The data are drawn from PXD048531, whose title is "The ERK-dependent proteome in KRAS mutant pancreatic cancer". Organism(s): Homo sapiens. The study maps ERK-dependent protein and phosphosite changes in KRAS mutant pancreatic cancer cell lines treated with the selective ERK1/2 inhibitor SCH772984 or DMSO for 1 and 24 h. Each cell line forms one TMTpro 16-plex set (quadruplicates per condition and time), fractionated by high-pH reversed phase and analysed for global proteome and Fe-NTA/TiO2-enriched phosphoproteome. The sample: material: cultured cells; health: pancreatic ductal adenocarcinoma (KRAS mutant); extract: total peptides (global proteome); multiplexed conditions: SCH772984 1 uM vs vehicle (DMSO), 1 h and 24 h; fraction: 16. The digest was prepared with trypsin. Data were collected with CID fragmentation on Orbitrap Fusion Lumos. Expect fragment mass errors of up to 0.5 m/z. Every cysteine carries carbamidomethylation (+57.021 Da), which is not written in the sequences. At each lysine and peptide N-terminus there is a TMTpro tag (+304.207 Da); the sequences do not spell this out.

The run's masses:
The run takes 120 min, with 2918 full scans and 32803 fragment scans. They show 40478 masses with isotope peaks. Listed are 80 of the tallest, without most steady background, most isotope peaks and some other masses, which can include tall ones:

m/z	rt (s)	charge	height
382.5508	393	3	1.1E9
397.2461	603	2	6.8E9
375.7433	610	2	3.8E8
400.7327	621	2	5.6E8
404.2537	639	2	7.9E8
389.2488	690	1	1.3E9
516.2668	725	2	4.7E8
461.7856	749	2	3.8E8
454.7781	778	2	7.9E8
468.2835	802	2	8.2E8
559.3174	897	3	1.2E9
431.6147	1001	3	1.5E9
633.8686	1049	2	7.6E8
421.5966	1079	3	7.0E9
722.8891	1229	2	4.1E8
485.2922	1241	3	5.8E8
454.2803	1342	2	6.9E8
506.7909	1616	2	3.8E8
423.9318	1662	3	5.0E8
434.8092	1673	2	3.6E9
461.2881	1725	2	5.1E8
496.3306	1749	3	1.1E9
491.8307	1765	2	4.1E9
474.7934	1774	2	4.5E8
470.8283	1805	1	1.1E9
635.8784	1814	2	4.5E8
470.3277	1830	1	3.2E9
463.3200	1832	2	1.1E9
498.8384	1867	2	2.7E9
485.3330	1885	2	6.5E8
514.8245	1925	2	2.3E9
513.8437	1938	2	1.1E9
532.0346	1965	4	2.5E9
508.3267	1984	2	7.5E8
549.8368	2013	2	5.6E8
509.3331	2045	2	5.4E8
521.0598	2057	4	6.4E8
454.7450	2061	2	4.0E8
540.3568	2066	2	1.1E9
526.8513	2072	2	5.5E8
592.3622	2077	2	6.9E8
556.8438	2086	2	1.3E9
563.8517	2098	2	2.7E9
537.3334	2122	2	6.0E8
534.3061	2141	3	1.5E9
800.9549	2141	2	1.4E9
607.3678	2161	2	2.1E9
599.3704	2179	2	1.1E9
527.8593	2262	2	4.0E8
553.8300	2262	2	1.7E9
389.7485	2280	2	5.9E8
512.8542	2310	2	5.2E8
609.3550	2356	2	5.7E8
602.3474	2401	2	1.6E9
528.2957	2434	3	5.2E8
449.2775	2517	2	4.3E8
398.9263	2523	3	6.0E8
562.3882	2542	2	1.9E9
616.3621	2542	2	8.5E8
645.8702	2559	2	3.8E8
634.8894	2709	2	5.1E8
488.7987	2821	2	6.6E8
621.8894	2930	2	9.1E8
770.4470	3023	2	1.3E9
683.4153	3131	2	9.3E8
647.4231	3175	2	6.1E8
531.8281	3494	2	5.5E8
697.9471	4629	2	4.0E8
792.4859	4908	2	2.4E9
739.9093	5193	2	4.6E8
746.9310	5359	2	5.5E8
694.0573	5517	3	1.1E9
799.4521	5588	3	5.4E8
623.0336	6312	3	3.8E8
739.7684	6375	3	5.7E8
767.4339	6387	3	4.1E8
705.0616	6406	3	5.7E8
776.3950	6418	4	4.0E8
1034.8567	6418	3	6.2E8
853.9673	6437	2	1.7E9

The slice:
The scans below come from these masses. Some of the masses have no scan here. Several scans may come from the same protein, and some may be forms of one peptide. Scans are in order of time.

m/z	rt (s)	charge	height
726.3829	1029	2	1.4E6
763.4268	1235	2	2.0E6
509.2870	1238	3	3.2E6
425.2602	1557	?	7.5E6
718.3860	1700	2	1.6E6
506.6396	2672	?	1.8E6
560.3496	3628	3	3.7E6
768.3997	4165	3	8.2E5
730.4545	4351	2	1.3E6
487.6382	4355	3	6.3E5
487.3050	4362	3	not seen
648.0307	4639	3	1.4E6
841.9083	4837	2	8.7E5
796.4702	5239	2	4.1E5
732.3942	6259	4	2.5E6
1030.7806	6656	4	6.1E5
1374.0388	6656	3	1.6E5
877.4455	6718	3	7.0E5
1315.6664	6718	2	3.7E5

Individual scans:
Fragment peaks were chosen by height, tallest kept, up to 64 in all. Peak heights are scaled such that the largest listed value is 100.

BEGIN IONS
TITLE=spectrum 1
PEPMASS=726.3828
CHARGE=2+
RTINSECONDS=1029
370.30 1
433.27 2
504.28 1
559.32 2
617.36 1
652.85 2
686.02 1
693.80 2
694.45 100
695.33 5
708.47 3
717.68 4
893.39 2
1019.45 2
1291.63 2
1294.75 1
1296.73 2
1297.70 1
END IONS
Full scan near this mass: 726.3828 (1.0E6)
Assignments: y4 = 559.32; b1 = 433.27; b5 = 893.39; b3 = 617.36; b2 = 504.28
Proposed peptide: QALM[Oxidation]EQQQR
Assignment confidence: probable, 90%
Protein: Intersectin-2 (ITSN2, Q9NZM3)

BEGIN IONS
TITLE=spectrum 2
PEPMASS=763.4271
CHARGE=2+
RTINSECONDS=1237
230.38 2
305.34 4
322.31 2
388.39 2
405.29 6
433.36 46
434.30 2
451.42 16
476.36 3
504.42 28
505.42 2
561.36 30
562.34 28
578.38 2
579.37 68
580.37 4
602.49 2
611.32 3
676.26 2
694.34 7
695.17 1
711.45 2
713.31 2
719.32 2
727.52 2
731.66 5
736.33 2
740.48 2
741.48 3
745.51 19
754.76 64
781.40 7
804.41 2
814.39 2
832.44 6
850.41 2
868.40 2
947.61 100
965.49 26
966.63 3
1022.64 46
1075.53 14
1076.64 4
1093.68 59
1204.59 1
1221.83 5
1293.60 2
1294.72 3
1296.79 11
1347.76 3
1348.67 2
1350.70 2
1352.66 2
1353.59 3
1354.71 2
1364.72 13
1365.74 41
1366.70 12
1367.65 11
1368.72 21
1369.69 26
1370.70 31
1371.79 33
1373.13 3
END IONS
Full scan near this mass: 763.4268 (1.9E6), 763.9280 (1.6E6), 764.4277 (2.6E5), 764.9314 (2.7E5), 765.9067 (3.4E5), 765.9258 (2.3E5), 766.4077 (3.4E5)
Assignments: b7 = 947.61; y2 = 579.37; parent-H2O++ = 754.76; y8 = 1093.68; y7 = 1022.64; b1 = 433.36; b3 = 561.36; b2 = 504.42; y6 = 965.49; b5 = 745.51; y1 = 451.42; b8 = 1075.53; y4 = 781.40; y3 = 694.34; a1 = 405.29; b6 = 832.44; y2 13C = 580.37; a2 = 476.36; y6 13C = 966.63; b6-H2O = 814.39; b5-H2O = 727.52; y5-H2O = 850.41; y5 = 868.40; b2 13C = 505.42; y3 13C = 695.17
Proposed peptide: QAGPSSDQK
Assignment confidence: confident, 99%
Protein: Phosphatidate cytidylyltransferase, mitochondrial (TAMM41, Q96BW9)

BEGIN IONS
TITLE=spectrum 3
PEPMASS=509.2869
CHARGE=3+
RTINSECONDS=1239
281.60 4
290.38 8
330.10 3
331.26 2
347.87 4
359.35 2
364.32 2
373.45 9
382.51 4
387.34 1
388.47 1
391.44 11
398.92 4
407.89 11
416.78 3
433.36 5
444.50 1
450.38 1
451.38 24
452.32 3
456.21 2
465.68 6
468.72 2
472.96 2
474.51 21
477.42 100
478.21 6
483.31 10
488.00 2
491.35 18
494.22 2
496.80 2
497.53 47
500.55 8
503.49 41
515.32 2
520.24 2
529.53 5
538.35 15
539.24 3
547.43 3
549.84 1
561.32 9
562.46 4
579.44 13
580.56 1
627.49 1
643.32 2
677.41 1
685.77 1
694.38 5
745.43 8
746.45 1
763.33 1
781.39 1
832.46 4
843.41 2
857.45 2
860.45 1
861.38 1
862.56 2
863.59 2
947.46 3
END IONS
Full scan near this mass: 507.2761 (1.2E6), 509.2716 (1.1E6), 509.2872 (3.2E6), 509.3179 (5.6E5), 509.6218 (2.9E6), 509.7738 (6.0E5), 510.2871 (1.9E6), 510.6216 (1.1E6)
Same neutral mass as scan 2, at another charge and at about the same time. Recurring here: scan 2's b3, b5, b6, b7, y1, y2 and y3.
Assignments: parent-H2O+++ = 503.49; y1 = 451.38; b7++ or y6-H2O++ = 474.51; b8++ or y8-H2O++ = 538.35; y2 = 579.44; y4++ = 391.44; b6-H2O++ = 407.89; y6++ = 483.31; b3 = 561.32; b5++ = 373.45; b5 = 745.43; y2++ = 290.38; y3 = 694.38; b6 = 832.46; y3++ = 347.87; b7 = 947.46; y8++ = 547.43; y1 13C = 452.32; b6++ = 416.78; b5 13C = 746.45; y2 13C = 580.56
Proposed peptide: QAGPSSDQK
Assignment confidence: confident, 99%
Protein: Phosphatidate cytidylyltransferase, mitochondrial (TAMM41, Q96BW9)

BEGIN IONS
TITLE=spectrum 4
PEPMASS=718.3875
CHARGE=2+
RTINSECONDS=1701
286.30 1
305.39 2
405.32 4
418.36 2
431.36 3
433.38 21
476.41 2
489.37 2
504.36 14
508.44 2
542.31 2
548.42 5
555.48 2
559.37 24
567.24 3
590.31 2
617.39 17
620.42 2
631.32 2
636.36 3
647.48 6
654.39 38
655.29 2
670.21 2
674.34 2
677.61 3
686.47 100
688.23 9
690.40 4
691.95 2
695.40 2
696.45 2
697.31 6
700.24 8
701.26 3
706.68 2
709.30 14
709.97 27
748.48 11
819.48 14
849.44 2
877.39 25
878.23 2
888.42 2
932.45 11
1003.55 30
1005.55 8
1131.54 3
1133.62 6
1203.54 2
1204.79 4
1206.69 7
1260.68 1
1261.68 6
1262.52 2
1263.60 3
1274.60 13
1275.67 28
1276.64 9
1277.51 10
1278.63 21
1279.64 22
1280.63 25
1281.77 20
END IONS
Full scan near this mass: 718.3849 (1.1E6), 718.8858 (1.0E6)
Against scan 1, this peptide measures about 15.99 Da lighter. The peaks in common include that scan's b1, b2, b3 and y4. Shifted by that mass: scan 1's b5 to 877.39.
Assignments: y8 = 1003.55; b5 = 877.39; y4 = 559.37; b1 = 433.38; b3 = 617.39; y6 = 819.48; parent-H2O++ = 709.30; b2 = 504.36; y7 = 932.45; b4 = 748.48; y5 = 688.23; b6 = 1005.55; b7 = 1133.62; b8 = 1261.68; a1 = 405.32; y3 = 431.36; b5 13C = 878.23; a5 = 849.44; y4-NH3 = 542.31; b8 13C = 1262.52
Proposed peptide: QALMEQQQR
Assignment confidence: confident, 99%
Protein: Intersectin-2 (ITSN2, Q9NZM3)

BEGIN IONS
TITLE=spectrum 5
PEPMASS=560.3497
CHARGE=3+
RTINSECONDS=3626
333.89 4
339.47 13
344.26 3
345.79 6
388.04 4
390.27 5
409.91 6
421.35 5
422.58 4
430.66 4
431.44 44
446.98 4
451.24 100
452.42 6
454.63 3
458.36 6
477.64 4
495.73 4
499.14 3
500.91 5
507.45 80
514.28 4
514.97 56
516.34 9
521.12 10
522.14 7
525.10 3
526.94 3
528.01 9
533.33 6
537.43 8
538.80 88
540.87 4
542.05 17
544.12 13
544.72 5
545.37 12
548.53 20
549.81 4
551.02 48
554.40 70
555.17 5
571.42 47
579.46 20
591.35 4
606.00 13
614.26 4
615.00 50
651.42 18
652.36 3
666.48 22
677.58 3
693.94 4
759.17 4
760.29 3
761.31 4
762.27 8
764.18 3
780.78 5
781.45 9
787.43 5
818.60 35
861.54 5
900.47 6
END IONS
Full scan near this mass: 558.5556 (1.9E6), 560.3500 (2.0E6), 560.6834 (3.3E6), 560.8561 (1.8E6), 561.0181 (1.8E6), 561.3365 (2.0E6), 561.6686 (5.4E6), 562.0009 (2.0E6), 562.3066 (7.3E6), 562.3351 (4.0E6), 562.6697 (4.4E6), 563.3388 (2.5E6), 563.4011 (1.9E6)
Assignments: y1 = 451.24; b7++ = 507.45; parent-H2O+++ = 554.40; b9++ = 615.00; b8++ = 551.02; y3 = 666.48; y2 = 579.46; b8-H2O++ = 542.05; b9-H2O++ = 606.00; b6 = 900.47; y1 13C = 452.42; b5 = 787.43; b3 = 591.35; y5++ = 446.98
Proposed peptide: SQAPVLLSQK
Assignment confidence: confident, 99%
Protein: Probable ATP-dependent RNA helicase DDX60 (DDX60, Q8IY21)

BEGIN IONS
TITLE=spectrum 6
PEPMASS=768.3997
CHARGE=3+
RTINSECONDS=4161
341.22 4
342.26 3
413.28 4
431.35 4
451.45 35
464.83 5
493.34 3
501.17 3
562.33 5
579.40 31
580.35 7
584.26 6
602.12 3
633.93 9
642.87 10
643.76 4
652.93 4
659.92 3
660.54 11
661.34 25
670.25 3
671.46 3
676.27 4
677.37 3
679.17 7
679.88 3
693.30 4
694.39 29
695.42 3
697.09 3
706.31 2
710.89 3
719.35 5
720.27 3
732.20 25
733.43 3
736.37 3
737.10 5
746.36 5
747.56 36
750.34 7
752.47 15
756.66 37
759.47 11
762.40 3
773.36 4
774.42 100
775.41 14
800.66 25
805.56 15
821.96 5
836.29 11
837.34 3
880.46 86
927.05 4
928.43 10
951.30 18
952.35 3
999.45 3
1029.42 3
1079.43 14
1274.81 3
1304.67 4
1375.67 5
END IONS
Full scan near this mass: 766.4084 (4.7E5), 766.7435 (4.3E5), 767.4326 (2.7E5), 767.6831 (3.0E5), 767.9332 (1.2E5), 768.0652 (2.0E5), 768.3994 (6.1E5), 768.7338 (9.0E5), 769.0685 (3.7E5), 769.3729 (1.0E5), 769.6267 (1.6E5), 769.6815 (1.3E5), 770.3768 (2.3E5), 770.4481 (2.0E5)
Assignments: b4 = 774.42; y1 = 451.45; y2 = 579.40; y3 = 694.39; b3 = 661.34; b11++ = 805.56; b4 13C = 775.41; y5 = 928.43; y2 13C = 580.35; y2-NH3 = 562.33; b9 = 1375.67; y11++ = 821.96; y5++ = 464.83; y8++ = 652.93; b13++ = 927.05; y8 = 1304.67; y3 13C = 695.42; b6 = 999.45
Proposed peptide: NLEIPQDCTYADQK
Assignment confidence: confident, 99%
Protein: Probable ATP-dependent RNA helicase DDX60 (DDX60, Q8IY21)

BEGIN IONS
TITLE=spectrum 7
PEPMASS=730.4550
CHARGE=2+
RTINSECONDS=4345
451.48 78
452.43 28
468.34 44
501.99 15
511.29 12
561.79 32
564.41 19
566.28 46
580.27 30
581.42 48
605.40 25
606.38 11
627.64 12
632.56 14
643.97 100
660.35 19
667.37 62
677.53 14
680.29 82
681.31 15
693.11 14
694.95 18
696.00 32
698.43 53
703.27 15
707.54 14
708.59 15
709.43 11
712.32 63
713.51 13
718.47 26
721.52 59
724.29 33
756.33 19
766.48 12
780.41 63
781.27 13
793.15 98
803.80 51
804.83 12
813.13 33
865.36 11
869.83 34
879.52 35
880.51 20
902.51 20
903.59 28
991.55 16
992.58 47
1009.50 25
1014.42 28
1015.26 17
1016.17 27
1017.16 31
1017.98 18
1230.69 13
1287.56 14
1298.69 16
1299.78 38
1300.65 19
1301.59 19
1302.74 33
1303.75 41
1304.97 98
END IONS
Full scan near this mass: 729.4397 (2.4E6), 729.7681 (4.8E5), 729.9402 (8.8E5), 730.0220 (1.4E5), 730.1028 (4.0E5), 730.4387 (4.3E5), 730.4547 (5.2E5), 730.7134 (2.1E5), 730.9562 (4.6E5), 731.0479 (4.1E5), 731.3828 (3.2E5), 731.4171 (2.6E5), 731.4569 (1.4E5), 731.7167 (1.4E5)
Assignments: b3 = 680.29; y1 = 451.48; y4 = 780.41; y3 = 667.37; parent-H2O++ = 721.52; b2 = 581.42; y6 = 992.58; b1 = 468.34; y5 = 879.52; y2 = 580.27; y1 13C = 452.43; b6 = 1009.50; b6-H2O = 991.55; b3 13C = 681.31; y4 13C = 781.27
Proposed peptide: YLVISEK
Assignment confidence: confident, 99%
Protein: Leucine-rich repeat-containing protein 42 (LRRC42, Q9Y546)

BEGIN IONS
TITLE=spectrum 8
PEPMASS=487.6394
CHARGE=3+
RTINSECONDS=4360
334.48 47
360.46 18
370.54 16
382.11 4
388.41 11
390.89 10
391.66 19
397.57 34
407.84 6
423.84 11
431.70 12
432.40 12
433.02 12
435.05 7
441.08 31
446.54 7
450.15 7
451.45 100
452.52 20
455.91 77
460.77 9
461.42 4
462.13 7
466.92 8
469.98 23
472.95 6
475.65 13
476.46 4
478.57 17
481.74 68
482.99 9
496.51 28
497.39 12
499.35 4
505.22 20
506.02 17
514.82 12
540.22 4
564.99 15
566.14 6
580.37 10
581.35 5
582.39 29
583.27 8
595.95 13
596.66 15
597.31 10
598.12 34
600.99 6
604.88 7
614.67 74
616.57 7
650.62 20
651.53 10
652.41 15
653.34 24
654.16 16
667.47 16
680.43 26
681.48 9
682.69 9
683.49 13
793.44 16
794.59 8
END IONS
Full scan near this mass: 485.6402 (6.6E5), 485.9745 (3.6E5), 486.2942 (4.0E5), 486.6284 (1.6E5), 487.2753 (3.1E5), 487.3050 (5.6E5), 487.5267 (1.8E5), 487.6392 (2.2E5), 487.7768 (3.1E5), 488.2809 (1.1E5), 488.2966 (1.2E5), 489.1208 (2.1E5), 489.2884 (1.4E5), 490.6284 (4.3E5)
Assignments: y1 = 451.45; parent-H2O+++ = 481.74; y3++ = 334.48; b4++ = 397.57; b5++ = 441.08; b3 = 680.43; y1 13C = 452.52; b4 = 793.44; y3 = 667.47; a3 = 652.41; y4++ = 390.89; y2 = 580.37; b3 13C = 681.48; b4 13C = 794.59
Proposed peptide: YLVISEK as its M+1 isotope
Assignment confidence: confident, 99%
Protein: Leucine-rich repeat-containing protein 42 (LRRC42, Q9Y546)

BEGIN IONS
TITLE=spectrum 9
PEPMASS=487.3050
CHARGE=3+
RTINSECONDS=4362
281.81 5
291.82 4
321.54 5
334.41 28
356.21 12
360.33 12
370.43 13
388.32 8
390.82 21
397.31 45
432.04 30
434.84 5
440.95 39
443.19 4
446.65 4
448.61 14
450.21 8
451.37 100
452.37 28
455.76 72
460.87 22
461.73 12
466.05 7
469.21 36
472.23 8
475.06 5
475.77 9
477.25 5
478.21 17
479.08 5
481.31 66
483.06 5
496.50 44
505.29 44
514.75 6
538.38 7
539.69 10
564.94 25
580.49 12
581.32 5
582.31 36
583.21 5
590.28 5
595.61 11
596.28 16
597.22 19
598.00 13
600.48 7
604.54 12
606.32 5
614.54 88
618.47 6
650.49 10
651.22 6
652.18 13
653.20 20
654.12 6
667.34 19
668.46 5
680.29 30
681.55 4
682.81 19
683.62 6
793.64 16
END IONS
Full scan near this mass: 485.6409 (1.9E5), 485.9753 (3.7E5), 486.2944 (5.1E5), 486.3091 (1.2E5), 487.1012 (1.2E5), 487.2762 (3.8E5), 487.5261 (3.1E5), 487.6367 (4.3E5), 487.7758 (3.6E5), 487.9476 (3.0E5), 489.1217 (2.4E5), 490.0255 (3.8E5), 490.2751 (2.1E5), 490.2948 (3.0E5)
Same neutral mass as scan 7, in a different charge state and at about the same time. The peaks in common include scan 7's b3, y1, y2 and y3.
Assignments: y1 = 451.37; parent-H2O+++ = 481.31; b4++ = 397.31; b6++ = 505.29; b6-H2O++ or y6++ = 496.50; b5++ = 440.95; b3 = 680.29; y3++ = 334.41; y1 13C = 452.37; y4++ = 390.82; y3 = 667.34; b4 = 793.64; y2 = 580.49; y3 13C = 668.46
Proposed peptide: YLVISEK
Assignment confidence: confident, 99%
Protein: Leucine-rich repeat-containing protein 42 (LRRC42, Q9Y546)

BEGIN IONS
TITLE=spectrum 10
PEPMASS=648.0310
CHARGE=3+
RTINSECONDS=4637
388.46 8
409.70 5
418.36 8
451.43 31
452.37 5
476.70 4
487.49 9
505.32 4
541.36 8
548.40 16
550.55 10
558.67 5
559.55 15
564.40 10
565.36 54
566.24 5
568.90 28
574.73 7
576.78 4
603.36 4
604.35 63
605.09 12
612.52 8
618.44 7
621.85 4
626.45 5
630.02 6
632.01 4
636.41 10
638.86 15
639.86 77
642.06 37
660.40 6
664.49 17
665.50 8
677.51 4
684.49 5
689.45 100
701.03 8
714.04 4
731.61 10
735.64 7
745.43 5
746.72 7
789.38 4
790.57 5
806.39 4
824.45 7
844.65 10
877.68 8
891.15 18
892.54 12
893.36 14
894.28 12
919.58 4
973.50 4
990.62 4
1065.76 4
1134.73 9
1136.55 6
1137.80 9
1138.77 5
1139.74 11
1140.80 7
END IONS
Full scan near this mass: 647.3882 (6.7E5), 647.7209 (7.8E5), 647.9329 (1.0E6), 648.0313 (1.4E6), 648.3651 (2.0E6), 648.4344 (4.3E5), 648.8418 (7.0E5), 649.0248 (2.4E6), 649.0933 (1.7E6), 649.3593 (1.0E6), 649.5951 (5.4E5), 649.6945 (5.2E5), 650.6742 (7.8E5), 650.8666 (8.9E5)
Assignments: b10++ = 689.45; b9++ = 639.86; b8++ = 604.35; y2 = 565.36; y9++ = 642.06; y1 = 451.43; b7++ = 568.90; y3 = 664.49; y2-NH3 = 548.40; b6++ = 487.49; y3 13C = 665.50; y4 = 735.64; b7 = 1136.55; b3 = 660.40; y1 13C = 452.37; y2 13C = 566.24; b6 = 973.50; b4 = 789.38
Proposed peptide: EEPEALYAAVNK
Assignment confidence: confident, 99%
Protein: Intersectin-2 (ITSN2, Q9NZM3)

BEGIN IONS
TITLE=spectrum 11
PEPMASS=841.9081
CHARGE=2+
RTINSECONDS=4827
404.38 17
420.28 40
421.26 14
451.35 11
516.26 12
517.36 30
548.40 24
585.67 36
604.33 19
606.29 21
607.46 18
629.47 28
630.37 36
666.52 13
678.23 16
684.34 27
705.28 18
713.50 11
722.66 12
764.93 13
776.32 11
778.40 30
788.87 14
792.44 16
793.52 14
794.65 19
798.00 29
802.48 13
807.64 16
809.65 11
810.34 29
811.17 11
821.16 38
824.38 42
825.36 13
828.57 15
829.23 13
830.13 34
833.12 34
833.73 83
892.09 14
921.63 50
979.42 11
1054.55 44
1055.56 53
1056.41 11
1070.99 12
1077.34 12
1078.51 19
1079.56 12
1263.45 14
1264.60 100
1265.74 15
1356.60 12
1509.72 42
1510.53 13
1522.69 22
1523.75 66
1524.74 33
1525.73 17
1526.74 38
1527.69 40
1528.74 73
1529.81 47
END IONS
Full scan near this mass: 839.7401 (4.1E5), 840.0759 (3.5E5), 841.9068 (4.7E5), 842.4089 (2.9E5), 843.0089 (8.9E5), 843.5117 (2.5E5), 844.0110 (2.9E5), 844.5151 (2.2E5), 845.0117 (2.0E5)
Assignments: parent-NH3++ = 833.73; b1 = 420.28; parent-H2O++ = 833.12; b3 = 606.29; y6 = 604.33; y7 = 705.28; b4 = 792.44; b1 13C = 421.26; y11 = 1263.45; y9 = 1077.34
Proposed peptide: DGEWWTGSIGDR
Assignment confidence: probable, 90%
Protein: Intersectin-2 (ITSN2, Q9NZM3)

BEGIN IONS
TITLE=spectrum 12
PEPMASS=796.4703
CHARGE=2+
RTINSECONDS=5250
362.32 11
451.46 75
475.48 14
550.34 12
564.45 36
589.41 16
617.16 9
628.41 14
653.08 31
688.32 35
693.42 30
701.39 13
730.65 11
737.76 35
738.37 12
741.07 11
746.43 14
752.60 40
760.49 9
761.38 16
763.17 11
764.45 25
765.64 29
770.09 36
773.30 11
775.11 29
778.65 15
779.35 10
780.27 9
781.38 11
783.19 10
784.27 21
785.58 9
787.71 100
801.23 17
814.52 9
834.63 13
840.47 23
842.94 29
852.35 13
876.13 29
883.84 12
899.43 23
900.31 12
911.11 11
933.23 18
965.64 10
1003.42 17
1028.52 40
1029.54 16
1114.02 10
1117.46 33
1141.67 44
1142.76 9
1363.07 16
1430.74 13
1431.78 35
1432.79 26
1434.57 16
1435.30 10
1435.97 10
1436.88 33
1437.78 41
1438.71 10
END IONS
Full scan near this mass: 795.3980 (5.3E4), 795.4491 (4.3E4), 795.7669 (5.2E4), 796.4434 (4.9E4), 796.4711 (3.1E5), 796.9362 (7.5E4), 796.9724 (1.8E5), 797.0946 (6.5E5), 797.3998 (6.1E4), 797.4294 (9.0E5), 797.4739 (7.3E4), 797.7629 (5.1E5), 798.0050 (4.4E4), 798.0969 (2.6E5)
Assignments: parent-H2O++ = 787.71; y1 = 451.46; b7 = 1141.67; b4 = 752.60; b6 = 1028.52; y2 = 564.45; y6 = 1117.46; y3 = 693.42; b5 = 899.43; y4 = 840.47; y5 = 1003.42; b3 = 589.41; b6 13C = 1029.54; b2 = 475.48; b5 13C = 900.31; b1 = 362.32; b7 13C = 1142.76
Proposed peptide: GINYFEIK
Assignment confidence: confident, 99%
Protein: Ezrin (EZR, P15311)

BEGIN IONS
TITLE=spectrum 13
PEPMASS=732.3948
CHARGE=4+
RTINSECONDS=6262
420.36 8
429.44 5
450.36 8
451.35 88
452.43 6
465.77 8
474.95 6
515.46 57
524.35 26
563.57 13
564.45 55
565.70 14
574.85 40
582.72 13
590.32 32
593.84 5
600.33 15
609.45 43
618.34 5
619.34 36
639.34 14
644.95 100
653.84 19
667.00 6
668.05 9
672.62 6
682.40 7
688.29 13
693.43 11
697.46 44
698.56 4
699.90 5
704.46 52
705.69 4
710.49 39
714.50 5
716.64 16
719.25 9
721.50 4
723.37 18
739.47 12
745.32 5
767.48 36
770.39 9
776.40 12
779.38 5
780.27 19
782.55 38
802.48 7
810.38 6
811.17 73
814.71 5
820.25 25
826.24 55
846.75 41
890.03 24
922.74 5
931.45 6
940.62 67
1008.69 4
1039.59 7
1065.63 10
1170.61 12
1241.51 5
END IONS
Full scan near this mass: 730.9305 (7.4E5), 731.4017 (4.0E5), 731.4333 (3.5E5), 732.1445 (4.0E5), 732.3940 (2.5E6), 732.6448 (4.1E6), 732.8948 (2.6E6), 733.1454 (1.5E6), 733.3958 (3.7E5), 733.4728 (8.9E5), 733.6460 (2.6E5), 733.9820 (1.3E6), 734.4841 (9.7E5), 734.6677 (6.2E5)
Assignments: y1 = 451.35; y12++ = 811.17; y15++ = 940.62; y2 = 564.45; b11++ = 697.46; y13++ = 846.75; y11++ = 767.48; b3 = 590.32; b7++ or y7-H2O++ = 524.35; y14++ = 890.03; y4 = 780.27; b11-H2O++ = 688.29; y3 = 693.43; y7 = 1065.63; y10++ = 719.25; y1 13C = 452.43; b17-H2O++ = 1008.69
Proposed peptide: GEVPCTVTSASPLEEATLSELK
Assignment confidence: confident, 99%
Protein: ATP synthase peripheral stalk subunit OSCP, mitochondrial (ATP5PO, P48047)

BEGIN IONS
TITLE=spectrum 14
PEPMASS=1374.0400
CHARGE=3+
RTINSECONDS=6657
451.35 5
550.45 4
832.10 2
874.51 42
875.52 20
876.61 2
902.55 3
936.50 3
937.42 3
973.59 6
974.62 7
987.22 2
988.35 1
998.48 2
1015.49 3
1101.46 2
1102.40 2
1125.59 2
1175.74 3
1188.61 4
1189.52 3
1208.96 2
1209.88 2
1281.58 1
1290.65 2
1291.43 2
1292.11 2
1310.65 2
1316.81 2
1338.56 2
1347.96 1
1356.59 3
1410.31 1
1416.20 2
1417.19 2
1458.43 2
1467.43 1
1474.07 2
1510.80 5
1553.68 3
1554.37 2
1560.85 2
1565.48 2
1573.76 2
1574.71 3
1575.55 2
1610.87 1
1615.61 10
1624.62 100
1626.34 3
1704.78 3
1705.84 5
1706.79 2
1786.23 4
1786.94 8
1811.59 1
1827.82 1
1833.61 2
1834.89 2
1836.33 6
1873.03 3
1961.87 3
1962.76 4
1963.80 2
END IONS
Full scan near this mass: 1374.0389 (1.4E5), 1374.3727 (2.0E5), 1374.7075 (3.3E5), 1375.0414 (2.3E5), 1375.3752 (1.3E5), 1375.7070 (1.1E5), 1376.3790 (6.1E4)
Assignments: y5 = 874.51; y5 13C = 875.52; b26-NH3++ = 1615.61; y6 = 973.59; y1 = 451.35; y2 = 550.45; b14 13C = 1962.76; y8 = 1188.61; b6 = 1015.49; y14++ = 936.50; b14 = 1961.87; b12 = 1704.78; y8 13C = 1189.52; b7 = 1175.74; b5 = 902.55; y19++ = 1208.96; b8 = 1290.65; y9 = 1316.81; y15++ = 987.22; b11 = 1573.76
Proposed peptide: PVQSWLCDPDAMEQGETPLTMLQSQVPNIVK
Assignment confidence: confident, 99%
Protein: Cullin-associated NEDD8-dissociated protein 1 (CAND1, Q86VP6)

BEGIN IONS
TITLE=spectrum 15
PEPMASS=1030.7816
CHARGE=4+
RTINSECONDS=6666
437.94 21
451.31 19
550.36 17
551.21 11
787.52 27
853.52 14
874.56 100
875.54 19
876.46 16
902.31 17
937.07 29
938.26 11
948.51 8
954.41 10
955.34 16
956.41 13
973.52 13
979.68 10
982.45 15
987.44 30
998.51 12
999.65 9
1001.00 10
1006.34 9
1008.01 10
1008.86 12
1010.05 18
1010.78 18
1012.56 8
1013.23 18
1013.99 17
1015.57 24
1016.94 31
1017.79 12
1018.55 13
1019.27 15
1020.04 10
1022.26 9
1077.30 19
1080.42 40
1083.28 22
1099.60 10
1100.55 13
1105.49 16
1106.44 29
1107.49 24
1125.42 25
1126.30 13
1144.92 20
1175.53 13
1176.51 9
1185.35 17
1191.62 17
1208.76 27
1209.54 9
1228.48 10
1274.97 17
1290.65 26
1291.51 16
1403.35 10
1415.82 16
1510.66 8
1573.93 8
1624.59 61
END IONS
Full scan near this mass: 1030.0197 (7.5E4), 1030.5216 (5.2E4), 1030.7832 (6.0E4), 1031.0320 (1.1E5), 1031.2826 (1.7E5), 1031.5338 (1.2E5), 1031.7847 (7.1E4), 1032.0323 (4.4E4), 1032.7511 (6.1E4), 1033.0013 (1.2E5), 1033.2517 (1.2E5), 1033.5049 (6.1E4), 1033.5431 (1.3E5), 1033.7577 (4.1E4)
Same neutral mass as scan 14, in a different charge state and at about the same time. Recurring here: that scan's b7, b8, y1, y2, y5, y6, y15++ and y19++.
Assignments: y5 = 874.56; y17++ = 1080.42; y15++ = 987.44; y19++ = 1208.76; b8 = 1290.65; b6 = 1015.57; y5++ = 437.94; y1 = 451.31; y5 13C = 875.54; b15++ = 1010.05; y2 = 550.36; b8 13C = 1291.51; y23++ = 1415.82; y6 = 973.52; b7 = 1175.53; b6-NH3 = 998.51; b15-H2O++ = 1001.00; b6-NH3 13C = 999.65; b7 13C = 1176.51; b24++ = 1510.66
Proposed peptide: PVQSWLCDPDAMEQGETPLTMLQSQVPNIVK
Assignment confidence: probable, 90%
Protein: Cullin-associated NEDD8-dissociated protein 1 (CAND1, Q86VP6)

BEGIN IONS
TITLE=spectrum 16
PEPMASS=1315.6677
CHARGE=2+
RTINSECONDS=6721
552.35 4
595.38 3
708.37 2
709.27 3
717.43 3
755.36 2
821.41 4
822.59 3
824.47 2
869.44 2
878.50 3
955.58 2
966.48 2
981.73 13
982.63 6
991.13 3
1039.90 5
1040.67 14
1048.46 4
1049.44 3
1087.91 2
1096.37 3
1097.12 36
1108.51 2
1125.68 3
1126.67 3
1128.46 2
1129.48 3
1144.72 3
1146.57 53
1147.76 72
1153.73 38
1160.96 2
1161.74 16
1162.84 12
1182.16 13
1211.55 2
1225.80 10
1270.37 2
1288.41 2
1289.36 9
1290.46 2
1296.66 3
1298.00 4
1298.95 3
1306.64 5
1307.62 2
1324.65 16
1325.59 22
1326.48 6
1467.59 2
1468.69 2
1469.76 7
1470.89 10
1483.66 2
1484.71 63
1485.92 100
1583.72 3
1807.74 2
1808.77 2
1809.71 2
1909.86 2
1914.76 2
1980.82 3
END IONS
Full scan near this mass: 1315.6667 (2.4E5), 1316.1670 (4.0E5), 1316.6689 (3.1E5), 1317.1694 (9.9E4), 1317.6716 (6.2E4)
Assignments: b10 = 1484.71; y11 = 1146.57; b8 = 1161.74; b9 = 1324.65; b8 13C = 1162.84; y13 = 1469.76; b7 = 1048.46; y5 = 552.35; a9 = 1296.66; b4 = 717.43; b7 13C = 1049.44; b13 = 1807.74
Proposed peptide: EGILSDEIYCPPETAVLLGSY
Assignment confidence: probable, 90%
Protein: Ezrin (EZR, P15311)

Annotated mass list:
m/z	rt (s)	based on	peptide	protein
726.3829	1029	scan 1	QALM[Oxidation]EQQQR	ITSN2
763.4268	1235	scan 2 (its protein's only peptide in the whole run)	QAGPSSDQK	TAMM41 (rests on one peptide)
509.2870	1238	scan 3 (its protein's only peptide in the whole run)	QAGPSSDQK	TAMM41 (rests on one peptide)
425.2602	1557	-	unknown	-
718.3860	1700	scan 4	QALMEQQQR	ITSN2
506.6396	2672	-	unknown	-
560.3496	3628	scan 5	SQAPVLLSQK	DDX60
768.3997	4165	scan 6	NLEIPQDCTYADQK	DDX60
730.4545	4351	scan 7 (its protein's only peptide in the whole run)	YLVISEK	LRRC42 (rests on one peptide)
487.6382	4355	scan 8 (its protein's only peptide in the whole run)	YLVISEK as its M+1 isotope	LRRC42 (rests on one peptide)
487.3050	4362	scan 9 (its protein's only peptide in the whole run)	YLVISEK	LRRC42 (rests on one peptide)
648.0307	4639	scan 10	EEPEALYAAVNK	ITSN2
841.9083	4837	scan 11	DGEWWTGSIGDR	ITSN2
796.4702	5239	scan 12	GINYFEIK	EZR
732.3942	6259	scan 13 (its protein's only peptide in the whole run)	GEVPCTVTSASPLEEATLSELK	ATP5PO (rests on one peptide)
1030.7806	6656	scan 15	PVQSWLCDPDAMEQGETPLTMLQSQVPNIVK	CAND1
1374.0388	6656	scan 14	PVQSWLCDPDAMEQGETPLTMLQSQVPNIVK	CAND1
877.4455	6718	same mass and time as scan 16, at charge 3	EGILSDEIYCPPETAVLLGSY	EZR
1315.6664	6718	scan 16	EGILSDEIYCPPETAVLLGSY	EZR

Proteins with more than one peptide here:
- Scans 1, 4, 10 and 11: 3 peptides of Intersectin-2 (ITSN2, Q9NZM3). These scans cover residues 383-391, 962-973 and 1014-1025 of its 1697 residues.
- Scans 5 and 6: 2 peptides of Probable ATP-dependent RNA helicase DDX60 (DDX60, Q8IY21). These scans cover residues 1217-1230 and 1619-1628 of its 1712 residues.
- Scans 12 and 16: 2 peptides of Ezrin (EZR, P15311). These scans cover residues 108-128 and 202-209 of its 586 residues.